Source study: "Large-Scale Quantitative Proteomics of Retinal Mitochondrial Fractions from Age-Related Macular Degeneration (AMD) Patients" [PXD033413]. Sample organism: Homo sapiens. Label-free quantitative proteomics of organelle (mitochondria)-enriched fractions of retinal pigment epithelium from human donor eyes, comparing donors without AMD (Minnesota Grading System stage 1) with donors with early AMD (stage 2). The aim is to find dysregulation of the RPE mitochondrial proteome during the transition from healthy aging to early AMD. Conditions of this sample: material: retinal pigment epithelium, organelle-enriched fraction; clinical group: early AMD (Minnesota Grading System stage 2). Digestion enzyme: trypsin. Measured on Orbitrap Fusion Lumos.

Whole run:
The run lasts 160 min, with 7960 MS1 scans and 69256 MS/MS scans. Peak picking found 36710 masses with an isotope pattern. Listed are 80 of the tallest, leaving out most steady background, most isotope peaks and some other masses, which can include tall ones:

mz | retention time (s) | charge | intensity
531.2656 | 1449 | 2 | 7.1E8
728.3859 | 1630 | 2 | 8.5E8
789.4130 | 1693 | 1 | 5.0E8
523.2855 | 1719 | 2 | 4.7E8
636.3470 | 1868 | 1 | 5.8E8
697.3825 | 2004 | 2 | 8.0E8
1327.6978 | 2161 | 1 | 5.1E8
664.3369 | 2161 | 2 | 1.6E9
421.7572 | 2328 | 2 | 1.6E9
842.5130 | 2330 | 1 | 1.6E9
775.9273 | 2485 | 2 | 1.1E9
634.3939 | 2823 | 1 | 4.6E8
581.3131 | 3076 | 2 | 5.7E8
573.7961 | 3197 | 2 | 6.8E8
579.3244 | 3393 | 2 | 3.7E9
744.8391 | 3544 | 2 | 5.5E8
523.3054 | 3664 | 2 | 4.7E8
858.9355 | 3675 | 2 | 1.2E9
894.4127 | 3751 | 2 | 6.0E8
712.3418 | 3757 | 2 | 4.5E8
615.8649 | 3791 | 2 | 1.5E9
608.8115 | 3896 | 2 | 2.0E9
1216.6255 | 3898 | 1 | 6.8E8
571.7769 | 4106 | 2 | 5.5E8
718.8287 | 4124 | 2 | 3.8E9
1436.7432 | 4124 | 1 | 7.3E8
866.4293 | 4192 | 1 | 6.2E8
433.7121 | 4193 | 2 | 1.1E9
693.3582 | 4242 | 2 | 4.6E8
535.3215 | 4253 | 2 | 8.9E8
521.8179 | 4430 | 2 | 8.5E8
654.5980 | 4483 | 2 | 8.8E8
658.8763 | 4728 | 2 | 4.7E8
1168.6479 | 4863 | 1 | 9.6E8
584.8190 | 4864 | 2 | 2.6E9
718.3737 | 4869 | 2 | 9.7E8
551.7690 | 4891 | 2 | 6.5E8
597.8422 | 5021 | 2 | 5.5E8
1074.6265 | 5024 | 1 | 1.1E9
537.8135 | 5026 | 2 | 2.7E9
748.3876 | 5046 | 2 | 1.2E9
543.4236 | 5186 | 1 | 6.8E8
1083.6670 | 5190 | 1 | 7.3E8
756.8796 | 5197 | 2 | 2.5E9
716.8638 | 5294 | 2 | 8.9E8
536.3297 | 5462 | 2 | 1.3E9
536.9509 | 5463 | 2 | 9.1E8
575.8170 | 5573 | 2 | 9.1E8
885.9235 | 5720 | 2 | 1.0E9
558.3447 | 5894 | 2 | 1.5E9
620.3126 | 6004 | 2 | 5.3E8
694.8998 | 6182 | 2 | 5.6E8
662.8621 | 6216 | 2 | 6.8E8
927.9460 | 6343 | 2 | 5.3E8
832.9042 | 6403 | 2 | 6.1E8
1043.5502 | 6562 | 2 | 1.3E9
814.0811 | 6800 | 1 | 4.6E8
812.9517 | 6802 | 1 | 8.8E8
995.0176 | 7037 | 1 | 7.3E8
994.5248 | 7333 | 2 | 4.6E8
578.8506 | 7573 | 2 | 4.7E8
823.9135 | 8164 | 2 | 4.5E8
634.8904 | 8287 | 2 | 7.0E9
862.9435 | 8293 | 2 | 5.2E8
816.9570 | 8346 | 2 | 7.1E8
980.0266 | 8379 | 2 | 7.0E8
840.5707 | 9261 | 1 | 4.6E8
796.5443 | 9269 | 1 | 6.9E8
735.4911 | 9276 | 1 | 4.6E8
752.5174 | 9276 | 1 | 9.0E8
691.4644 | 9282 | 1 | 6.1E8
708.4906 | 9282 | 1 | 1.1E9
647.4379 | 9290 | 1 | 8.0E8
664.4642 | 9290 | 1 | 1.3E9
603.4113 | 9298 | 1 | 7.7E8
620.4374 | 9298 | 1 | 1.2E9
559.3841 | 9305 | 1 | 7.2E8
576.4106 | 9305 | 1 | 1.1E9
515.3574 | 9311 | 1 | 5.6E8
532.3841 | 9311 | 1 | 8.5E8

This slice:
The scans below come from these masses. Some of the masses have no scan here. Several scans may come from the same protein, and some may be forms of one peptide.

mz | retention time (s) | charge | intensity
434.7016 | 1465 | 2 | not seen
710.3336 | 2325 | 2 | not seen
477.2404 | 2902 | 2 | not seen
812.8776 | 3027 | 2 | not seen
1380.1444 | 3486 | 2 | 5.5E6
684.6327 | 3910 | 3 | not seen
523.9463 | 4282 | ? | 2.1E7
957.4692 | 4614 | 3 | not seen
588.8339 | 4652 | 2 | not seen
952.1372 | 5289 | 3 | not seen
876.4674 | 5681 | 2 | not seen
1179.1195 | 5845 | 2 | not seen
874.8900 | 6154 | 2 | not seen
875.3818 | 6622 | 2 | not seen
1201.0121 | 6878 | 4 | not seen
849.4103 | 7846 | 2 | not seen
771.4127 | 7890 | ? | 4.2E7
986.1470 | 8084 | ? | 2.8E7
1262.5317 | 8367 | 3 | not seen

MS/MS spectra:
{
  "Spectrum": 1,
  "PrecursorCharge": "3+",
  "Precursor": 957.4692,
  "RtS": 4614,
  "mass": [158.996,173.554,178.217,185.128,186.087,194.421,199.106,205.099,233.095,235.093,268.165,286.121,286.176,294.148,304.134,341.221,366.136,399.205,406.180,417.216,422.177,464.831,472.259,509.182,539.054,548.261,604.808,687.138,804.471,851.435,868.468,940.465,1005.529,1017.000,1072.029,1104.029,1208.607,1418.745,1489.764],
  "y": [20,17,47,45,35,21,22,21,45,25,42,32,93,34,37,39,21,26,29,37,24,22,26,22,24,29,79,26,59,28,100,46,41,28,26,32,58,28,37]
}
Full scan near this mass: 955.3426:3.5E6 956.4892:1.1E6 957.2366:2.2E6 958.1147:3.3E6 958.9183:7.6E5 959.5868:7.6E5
Candidate: LATMMVQGQEYEAGGSVIHPLNLHM(ox)K
Confidence: 0.90
Identified fragments: b2 (185.128), internal AGG (186.087), b3-H2O (268.165), internal ATM-H2O (286.121), b3 (286.176), y2 (294.148), internal ATM (304.134), internal LNL (341.221), b4-H2O (399.205), b4 (417.216), b5 (548.261), y7-CH4SO (804.471), y7-NH3 (851.435), y7 (868.468), y8 (1005.529), y20-NH3 2+ (1104.029), y13 (1418.745)

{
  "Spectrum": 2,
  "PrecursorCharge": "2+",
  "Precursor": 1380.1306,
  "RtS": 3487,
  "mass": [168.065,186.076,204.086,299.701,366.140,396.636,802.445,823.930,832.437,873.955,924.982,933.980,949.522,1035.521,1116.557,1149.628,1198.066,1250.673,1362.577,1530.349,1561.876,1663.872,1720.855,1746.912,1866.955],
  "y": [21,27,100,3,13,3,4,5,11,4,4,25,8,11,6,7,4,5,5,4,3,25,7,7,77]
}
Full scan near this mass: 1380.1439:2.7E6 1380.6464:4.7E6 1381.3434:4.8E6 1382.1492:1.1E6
Candidate: GELN(HexNAc3Hex3)TSIFSSRPIDK
Confidence: 0.90
Identified fragments: ox HexNAc-2H2O (168.065), ox HexNAc-H2O (186.076), ox HexNAc (204.086), ox HexHexNAc (366.140), y7 (802.445), Y0 2+ (832.437), Y1 2+ (933.980), y8 (949.522), Y2 2+ (1035.521), Y3 2+ (1116.557), y10 (1149.628), y11 (1250.673), Y0 (1663.872), Y1 (1866.955)

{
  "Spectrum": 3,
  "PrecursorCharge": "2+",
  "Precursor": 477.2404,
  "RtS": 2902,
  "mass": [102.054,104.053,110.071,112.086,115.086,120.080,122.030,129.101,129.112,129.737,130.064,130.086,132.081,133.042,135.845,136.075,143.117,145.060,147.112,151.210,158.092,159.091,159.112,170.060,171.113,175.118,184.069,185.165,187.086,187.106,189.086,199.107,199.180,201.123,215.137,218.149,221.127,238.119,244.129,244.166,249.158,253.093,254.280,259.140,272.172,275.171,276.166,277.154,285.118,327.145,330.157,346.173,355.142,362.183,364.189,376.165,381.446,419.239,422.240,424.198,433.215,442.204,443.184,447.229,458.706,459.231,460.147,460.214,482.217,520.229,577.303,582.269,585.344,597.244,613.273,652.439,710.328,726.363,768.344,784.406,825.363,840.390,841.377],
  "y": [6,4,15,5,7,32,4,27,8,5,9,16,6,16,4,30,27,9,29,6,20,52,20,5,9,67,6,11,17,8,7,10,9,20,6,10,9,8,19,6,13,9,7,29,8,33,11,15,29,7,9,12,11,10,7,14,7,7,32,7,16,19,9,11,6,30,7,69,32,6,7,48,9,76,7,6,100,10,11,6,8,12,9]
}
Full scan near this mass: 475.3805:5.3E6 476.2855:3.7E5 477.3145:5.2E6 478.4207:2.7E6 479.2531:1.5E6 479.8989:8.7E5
Candidate: LYM(ox)ASQPK
Confidence: 0.98
Identified fragments: imm M (104.053), y1-H2O (129.101), y1-NH3 (130.086), imm Y (136.075), y1 (147.112), y4-H2O 2+ (221.127), y2 (244.166), a2 (249.158), b2-H2O (259.140), b2 (277.154), y6-H2O 2+ (330.157), b3 (424.198), b5 (582.269), b6 (710.328), y7 (840.390)

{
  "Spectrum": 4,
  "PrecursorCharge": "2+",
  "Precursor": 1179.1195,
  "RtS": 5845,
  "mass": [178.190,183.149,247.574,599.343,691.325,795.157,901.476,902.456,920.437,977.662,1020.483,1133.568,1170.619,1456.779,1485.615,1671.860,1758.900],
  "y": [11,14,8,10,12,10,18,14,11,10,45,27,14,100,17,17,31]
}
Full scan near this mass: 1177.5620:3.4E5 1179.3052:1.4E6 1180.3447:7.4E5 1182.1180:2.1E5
Candidate: KIEEVSNTPLLLTVEVQEC(cam)R
Confidence: 0.90
Identified fragments: b5 (599.343), y5 (691.325), b8 (901.476), y8 (1020.483), y9 (1133.568), precursor-NH3 2+ (1170.619), y12 (1456.779), y14 (1671.860), y15 (1758.900)

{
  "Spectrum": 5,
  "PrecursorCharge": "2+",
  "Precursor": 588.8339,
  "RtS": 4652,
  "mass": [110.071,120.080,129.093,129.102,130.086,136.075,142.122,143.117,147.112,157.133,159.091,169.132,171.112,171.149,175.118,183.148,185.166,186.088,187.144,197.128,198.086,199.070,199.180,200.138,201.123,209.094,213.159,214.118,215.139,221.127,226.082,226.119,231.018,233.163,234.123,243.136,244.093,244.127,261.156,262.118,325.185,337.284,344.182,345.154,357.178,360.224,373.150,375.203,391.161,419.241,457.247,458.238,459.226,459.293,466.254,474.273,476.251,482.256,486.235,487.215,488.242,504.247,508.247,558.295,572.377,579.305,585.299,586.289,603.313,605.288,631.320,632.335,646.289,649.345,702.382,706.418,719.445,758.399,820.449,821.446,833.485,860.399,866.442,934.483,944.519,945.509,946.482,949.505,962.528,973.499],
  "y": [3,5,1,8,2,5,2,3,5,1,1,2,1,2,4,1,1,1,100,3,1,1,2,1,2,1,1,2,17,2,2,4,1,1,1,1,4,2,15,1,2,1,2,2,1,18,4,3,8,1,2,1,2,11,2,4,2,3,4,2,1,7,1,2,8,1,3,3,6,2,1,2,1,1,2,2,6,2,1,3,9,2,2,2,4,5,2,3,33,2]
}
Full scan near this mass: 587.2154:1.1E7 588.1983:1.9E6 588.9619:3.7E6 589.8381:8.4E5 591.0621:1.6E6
Candidate: TIENFLVVNK
Confidence: 0.99
Identified fragments: imm F (120.080), y1-H2O (129.102), y1-NH3 (130.086), y1 (147.112), internal LV-CO (185.166), a2 (187.144), b2-H2O (197.128), internal LV (213.159), internal VN (214.118), b2 (215.139), internal EN-H2O (226.082), internal NF-CO (234.123), internal IE (243.136), internal EN (244.093), y2-NH3 (244.127), y2 (261.156), internal NF (262.118), b3 (344.182), internal IEN (357.178), y3 (360.224), internal ENF-H2O (373.150), internal NFL (375.203), internal ENF (391.161), y4 (459.293), internal NFLV (474.273), internal IENF (504.247), y5 (572.377), b5 (605.288), y6 (719.445), y7 (833.485), y8-H2O (944.519), y8-NH3 (945.509), y8 (962.528)

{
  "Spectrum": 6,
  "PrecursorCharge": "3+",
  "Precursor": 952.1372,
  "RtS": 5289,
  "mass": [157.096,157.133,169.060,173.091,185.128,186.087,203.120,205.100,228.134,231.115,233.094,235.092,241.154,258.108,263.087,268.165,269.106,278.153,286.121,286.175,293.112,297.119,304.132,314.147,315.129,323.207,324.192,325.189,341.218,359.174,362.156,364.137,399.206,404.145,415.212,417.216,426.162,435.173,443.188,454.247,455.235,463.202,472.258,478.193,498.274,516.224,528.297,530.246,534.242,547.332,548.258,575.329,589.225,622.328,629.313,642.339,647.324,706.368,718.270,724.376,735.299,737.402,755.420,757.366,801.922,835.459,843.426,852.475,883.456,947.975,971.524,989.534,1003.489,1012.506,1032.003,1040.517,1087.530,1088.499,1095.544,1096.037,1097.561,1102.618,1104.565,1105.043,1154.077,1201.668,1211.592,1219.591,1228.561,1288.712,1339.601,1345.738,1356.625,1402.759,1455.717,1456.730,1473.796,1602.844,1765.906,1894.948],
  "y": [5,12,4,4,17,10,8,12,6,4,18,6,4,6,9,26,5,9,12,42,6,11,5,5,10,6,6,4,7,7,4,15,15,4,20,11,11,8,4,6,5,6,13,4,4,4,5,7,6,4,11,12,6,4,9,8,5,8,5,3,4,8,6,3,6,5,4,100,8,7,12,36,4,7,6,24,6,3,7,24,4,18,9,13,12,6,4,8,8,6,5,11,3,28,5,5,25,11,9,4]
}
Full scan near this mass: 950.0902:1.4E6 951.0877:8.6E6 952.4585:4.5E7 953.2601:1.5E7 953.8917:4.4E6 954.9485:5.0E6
Against scan 1, this peptide measures about 16.00 Da lighter. Recurring here: that scan's b2, b3, b4 and b5. Shifted by that mass: scan 1's y2 to 278.153, y7 to 852.475, y8 to 989.534, y13 to 1402.759.
Candidate: LATMMVQGQEYEAGGSVIHPLNLHMK
Confidence: 0.99
Identified fragments: a2 (157.133), internal AT (173.091), b2 (185.128), internal QG (186.087), internal MV-CO (203.120), internal TM-CO (205.100), internal VQ (228.134), internal MV (231.115), internal TM (233.094), internal MM-CO (235.092), internal QE (258.108), internal MM (263.087), b3-H2O (268.165), internal HM (269.106), y2 (278.153), internal ATM-H2O (286.121), b3 (286.175), internal EY (293.112), internal GQE-H2O (297.119), internal ATM (304.132), internal QGQ (314.147), internal GQE (315.129), internal PLN (325.189), internal LNL (341.218), internal MVQ (359.174), internal MMV (362.156), internal TMM (364.137), b4-H2O (399.206), y3 (415.212), b4 (417.216), internal ATMM (435.173), internal QGQE (443.188), internal TMMV (463.202), internal GQEY (478.193), y4 (528.297), b5-H2O (530.246), b5 (548.258), internal PLNLH (575.329), b6-H2O (629.313), y5 (642.339), b6 (647.324), internal PLNLHM (706.368), y14 2+ (737.402), y6 (755.420), b7-H2O (757.366), y15 2+ (801.922), y7 (852.475), y16 2+ (883.456), y17 2+ (947.975), y8 (989.534), y18-NH3 2+ (1003.489), y19-NH3 2+ (1032.003), y19 2+ (1040.517), y20-H2O 2+ (1095.544), y20-NH3 2+ (1096.037), y9 (1102.618), y21 2+ (1154.077), b23-H2O 2+ (1211.592), y22 2+ (1219.591), y11 (1288.712), y12 (1345.738), y13 (1402.759), y14 (1473.796), y15 (1602.844), y16 (1765.906), y17 (1894.948)

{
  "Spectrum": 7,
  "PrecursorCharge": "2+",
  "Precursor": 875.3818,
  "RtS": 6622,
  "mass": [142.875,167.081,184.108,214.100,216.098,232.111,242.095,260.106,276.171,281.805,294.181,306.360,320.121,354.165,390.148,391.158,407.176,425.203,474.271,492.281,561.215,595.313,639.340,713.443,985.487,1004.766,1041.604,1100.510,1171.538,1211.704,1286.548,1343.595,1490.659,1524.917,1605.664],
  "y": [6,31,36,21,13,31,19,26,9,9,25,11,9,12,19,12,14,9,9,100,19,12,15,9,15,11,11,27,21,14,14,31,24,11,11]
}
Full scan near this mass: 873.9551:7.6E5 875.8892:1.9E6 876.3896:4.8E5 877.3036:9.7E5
Candidate: QMFGN(deam)ADMNTFPTFK
Confidence: 0.95
Identified fragments: internal NT (216.098), a2 (232.111), b2-H2O (242.095), b2 (260.106), y2-H2O (276.171), y2 (294.181), internal FGN(deam) (320.121), b3-NH3 (390.148), internal FGN(deam)A (391.158), b3 (407.176), y4-H2O (474.271), y4 (492.281), b5-H2O (561.215), y5 (639.340), y8 (985.487), y9 (1100.510), y10 (1171.538), y12 (1343.595), y13 (1490.659)

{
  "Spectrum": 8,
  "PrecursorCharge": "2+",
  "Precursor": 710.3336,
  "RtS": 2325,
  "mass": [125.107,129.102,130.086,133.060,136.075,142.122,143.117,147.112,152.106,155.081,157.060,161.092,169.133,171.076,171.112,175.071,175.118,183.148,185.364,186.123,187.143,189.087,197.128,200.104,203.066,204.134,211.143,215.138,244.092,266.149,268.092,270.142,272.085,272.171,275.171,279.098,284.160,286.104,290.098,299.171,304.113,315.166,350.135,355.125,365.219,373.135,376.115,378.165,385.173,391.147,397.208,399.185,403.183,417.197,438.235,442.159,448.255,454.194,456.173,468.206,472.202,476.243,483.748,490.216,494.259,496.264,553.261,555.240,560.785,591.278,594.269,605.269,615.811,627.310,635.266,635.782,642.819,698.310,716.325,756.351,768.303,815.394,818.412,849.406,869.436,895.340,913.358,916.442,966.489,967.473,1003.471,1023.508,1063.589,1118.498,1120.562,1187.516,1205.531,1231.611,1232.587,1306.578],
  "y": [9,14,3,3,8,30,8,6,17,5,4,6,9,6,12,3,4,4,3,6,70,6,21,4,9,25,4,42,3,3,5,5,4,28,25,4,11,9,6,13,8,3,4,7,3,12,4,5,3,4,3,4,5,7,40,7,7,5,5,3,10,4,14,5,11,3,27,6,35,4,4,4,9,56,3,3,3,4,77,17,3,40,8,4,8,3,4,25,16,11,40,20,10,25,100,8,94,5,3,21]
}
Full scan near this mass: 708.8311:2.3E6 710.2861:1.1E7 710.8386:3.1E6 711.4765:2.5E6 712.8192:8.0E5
Candidate: LTSDSTVYDYAGK
Confidence: 0.99
Identified fragments: y1-H2O (129.102), y1-NH3 (130.086), imm Y (136.075), y1 (147.112), internal TS-CO (161.092), internal TS-H2O (171.076), internal SD-CO (175.071), y2-H2O (186.123), a2 (187.143), internal TS (189.087), b2-H2O (197.128), internal SD (203.066), y2 (204.134), b2 (215.138), internal SDS-H2O (272.085), y3 (275.171), internal YD (279.098), b3-H2O (284.160), internal TSD-H2O (286.104), internal SDS (290.098), internal TSD (304.113), internal DYA (350.135), internal VYD (378.165), internal TSDS (391.147), b4-H2O (399.185), internal DSTV (403.183), b4 (417.197), y4 (438.235), internal YDY (442.159), y5 (553.261), y11-H2O 2+ (594.269), y6-H2O (698.310), y6 (716.325), y7 (815.394), y8 (916.442), y9 (1003.471), y10 (1118.498), y11-H2O (1187.516), y11 (1205.531), y12 (1306.578)
Apparently also in the isolation window: VAQPGPLEPEEPR (2+, m/z 709.87): b2 (171.112), y1 (175.118), y2 (272.171), b3 (299.171), y5 (627.310), y6 (756.351), y7 (869.436), y8 (966.489), y9 (1023.508), y10 (1120.562)

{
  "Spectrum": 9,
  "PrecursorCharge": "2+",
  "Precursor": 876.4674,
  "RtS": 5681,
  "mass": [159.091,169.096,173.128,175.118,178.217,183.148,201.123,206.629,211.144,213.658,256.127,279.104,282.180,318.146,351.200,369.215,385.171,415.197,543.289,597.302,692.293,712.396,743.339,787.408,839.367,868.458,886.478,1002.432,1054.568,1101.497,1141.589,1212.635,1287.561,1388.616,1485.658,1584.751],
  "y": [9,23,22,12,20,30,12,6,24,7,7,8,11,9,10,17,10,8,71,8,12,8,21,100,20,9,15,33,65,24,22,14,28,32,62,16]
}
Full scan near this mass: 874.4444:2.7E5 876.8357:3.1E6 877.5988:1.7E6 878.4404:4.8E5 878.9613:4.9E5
Candidate: SLEPLASPAVPFPGGQGK
Confidence: 0.90
Identified fragments: a2 (173.128), b2 (201.123), internal ASP (256.127), internal PLA (282.180), internal PLAS (369.215), y6 (543.289), y8 (787.408), y9 (886.478), y11 (1054.568), y12 (1141.589), y13 (1212.635)

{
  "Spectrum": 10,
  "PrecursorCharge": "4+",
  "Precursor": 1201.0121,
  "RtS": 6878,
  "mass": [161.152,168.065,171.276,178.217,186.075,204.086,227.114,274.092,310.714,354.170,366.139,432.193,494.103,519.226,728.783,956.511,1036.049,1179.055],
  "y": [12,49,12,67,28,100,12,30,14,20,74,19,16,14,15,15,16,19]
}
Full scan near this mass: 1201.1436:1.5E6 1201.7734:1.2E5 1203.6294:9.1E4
Candidate: unknown

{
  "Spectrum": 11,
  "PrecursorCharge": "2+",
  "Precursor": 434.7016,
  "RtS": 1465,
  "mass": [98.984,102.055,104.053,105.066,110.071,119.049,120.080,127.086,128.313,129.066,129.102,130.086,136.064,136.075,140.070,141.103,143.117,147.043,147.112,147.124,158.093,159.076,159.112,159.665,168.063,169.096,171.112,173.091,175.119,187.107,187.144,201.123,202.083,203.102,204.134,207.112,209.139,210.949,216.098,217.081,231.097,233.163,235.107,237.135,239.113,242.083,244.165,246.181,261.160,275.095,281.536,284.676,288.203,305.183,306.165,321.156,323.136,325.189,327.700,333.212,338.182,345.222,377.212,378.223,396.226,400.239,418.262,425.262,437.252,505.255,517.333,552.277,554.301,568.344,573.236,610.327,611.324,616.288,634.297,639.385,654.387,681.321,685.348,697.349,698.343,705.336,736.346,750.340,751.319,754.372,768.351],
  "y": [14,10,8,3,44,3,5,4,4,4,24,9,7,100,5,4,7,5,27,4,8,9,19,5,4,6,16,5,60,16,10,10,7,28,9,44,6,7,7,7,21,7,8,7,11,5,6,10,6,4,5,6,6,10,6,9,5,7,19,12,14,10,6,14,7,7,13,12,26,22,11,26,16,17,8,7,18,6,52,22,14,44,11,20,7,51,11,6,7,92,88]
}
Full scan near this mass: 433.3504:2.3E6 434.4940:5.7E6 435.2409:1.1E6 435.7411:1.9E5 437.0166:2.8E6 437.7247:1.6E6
Candidate: YAEC(cam)GLR
Confidence: 0.99
Identified fragments: imm E (102.055), imm Y (136.075), y1-NH3 (158.093), y1 (175.119), a2 (207.112), b2 (235.107), y2 (288.203), y3 (345.222), y4 (505.255), y5-H2O (616.288), y5 (634.297), y6 (705.336)

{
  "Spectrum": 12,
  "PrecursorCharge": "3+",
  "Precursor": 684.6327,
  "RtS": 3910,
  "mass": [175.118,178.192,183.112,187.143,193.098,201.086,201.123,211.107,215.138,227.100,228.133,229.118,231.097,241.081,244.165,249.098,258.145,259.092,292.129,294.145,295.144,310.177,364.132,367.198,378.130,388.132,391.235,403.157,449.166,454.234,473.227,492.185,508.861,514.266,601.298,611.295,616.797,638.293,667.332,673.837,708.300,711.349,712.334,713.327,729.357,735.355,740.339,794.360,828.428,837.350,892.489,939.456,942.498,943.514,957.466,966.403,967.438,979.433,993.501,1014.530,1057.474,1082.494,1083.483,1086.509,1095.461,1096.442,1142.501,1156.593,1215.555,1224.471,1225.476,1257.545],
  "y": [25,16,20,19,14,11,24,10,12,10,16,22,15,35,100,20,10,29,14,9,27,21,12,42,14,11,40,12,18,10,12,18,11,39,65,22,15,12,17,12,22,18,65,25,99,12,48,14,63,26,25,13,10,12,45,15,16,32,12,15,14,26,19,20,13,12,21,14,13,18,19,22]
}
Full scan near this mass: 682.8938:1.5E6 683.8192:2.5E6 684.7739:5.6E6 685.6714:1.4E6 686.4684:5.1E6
Candidate: MKDDFAEEEEVQSFGYK
Confidence: 0.99
Identified fragments: internal SFG (292.129), y2 (310.177), y3 (367.198), internal DDF (378.130), internal DDFA (449.166), y4 (514.266), y5 (601.298), b6 (708.300), y6-H2O (711.349), y6-NH3 (712.334), y6 (729.357), y7 (828.428), b7 (837.350), y8-H2O (939.456), y8 (957.466), y9 (1086.509), y10 (1215.555), b10 (1224.471), b10 isotope (1225.476)

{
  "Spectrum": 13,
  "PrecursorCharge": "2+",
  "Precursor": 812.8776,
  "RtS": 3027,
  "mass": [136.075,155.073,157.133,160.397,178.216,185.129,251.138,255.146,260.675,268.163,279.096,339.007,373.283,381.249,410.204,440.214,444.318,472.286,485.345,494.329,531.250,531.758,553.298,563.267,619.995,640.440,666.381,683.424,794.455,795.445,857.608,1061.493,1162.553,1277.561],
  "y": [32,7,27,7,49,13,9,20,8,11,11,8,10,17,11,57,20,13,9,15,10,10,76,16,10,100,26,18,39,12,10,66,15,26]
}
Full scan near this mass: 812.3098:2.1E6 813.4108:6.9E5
Candidate: AIYDTPC(cam)IQAESEK
Confidence: 0.90
Identified fragments: imm Y (136.075), a2 (157.133), b2 (185.129), y9 2+ (531.250), y5 (563.267), y9 (1061.493), y11 (1277.561)

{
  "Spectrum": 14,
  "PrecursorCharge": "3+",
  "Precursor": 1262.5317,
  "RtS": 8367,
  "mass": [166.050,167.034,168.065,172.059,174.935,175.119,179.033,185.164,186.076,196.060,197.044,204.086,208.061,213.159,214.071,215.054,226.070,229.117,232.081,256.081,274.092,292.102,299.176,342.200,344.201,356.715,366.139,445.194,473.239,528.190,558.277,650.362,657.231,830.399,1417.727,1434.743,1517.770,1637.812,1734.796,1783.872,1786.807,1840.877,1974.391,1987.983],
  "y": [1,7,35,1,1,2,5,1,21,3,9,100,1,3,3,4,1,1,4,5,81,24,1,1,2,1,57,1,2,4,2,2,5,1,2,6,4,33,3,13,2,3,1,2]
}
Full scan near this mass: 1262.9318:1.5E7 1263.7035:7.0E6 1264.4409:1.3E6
Candidate: unknown

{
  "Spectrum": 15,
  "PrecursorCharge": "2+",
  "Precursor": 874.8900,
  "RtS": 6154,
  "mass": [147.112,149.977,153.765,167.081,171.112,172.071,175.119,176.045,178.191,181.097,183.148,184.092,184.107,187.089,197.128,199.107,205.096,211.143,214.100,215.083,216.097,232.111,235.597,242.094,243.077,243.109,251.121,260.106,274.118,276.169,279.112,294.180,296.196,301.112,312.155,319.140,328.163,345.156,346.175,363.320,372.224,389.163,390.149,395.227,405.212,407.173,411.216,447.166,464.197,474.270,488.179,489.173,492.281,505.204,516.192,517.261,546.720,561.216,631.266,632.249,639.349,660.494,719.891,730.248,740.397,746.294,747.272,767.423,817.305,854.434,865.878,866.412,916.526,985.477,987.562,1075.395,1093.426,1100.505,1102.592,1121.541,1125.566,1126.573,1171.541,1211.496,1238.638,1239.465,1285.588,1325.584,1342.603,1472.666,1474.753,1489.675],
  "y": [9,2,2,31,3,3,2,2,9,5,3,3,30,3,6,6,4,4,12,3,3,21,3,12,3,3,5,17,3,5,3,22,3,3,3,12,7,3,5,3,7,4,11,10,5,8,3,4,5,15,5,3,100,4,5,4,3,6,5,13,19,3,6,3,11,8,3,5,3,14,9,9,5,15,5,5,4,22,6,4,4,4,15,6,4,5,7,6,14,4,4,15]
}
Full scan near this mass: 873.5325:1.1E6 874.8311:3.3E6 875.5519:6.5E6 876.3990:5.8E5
Against scan 7, this peptide measures about 0.98 Da lighter. The peaks in common include scan 7's b2, b3, y2, y4, y5, y8, y9 and y10. Shifted by that mass: that scan's y12 to 1342.603, y13 to 1489.675.
Candidate: QMFGNADMNTFPTFK
Confidence: 0.99
Identified fragments: y1 (147.112), internal PT-CO (171.112), internal GN (172.071), internal PT-H2O (181.097), internal PT (199.107), internal FG (205.096), internal NT (216.097), a2 (232.111), b2-H2O (242.094), b2-NH3 (243.077), internal GNA (243.109), b2 (260.106), y2-H2O (276.169), y2 (294.180), internal NAD (301.112), internal FGN (319.140), internal TFP-H2O (328.163), internal TFP (346.175), b3-H2O (389.163), b3-NH3 (390.149), y3 (395.227), b3 (407.173), b4-NH3 (447.166), b4 (464.197), y4-H2O (474.270), y4 (492.281), b5-NH3 (561.216), b6-H2O (631.266), b6-NH3 (632.249), y5 (639.349), y6 (740.397), b7-H2O (746.294), b7-NH3 (747.272), y7 (854.434), precursor-H2O 2+ (865.878), y8 (985.477), y9 (1100.505), y10 (1171.541), y11 (1285.588), y12-NH3 (1325.584), y12 (1342.603), y13 (1489.675)

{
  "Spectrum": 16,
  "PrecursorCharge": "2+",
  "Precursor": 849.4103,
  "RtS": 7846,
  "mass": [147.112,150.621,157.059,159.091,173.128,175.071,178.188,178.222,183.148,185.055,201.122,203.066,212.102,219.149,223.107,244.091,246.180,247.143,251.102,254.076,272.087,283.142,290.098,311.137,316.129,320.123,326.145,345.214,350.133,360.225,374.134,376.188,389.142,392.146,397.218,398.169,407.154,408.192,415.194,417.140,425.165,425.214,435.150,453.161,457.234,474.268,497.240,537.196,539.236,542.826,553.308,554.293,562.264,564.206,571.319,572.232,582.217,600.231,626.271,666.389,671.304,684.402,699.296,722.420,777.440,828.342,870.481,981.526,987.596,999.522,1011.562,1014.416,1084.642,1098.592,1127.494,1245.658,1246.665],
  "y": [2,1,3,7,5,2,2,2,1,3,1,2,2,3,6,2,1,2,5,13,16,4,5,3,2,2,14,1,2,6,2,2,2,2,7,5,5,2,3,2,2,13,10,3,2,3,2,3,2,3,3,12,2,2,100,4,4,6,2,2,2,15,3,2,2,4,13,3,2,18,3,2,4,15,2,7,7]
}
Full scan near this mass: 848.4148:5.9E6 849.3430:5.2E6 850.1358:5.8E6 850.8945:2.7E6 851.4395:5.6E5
Candidate: unknown

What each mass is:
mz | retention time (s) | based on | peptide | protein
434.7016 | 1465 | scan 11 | YAEC(cam)GLR | GPX4
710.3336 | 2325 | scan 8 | LTSDSTVYDYAGK | COX7A2L
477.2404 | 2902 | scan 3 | LYM(ox)ASQPK | COX7A2L
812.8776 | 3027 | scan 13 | AIYDTPC(cam)IQAESEK | PSMD12
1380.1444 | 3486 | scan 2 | GELN(HexNAc3Hex3)TSIFSSRPIDK | PCYOX1
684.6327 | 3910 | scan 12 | MKDDFAEEEEVQSFGYK | COLEC12
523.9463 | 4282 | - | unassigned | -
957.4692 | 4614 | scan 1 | LATMMVQGQEYEAGGSVIHPLNLHM(ox)K | PCYOX1
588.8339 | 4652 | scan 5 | TIENFLVVNK | MYRF
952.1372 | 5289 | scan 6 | LATMMVQGQEYEAGGSVIHPLNLHMK | PCYOX1
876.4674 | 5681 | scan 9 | SLEPLASPAVPFPGGQGK | MYRF
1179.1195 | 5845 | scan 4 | KIEEVSNTPLLLTVEVQEC(cam)R | TEX2
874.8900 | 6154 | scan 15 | QMFGNADMNTFPTFK | ATP5PF
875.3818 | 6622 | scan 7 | QMFGN(deam)ADMNTFPTFK | ATP5PF
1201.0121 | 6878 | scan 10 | unassigned | -
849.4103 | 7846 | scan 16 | unassigned | -
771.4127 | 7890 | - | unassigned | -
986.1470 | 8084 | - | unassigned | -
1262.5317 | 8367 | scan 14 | unassigned | -

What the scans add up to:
- Scans 1, 2 and 6: 2 peptides of Prenylcysteine oxidase 1 (PCYOX1, Q9UHG3). These scans cover residues 75-100 and 350-364 of its 505 residues.
- Scans 3 and 8: 2 peptides of Cytochrome c oxidase subunit 7A2-like, mitochondrial (COX7A2L, O14548). These scans cover residues 45-57 and 105-112 of its 114 residues.
- Scans 5 and 9: 2 peptides of Myelin regulatory factor (MYRF, Q9Y2G1). These scans cover residues 662-671 and 954-971 of its 1151 residues.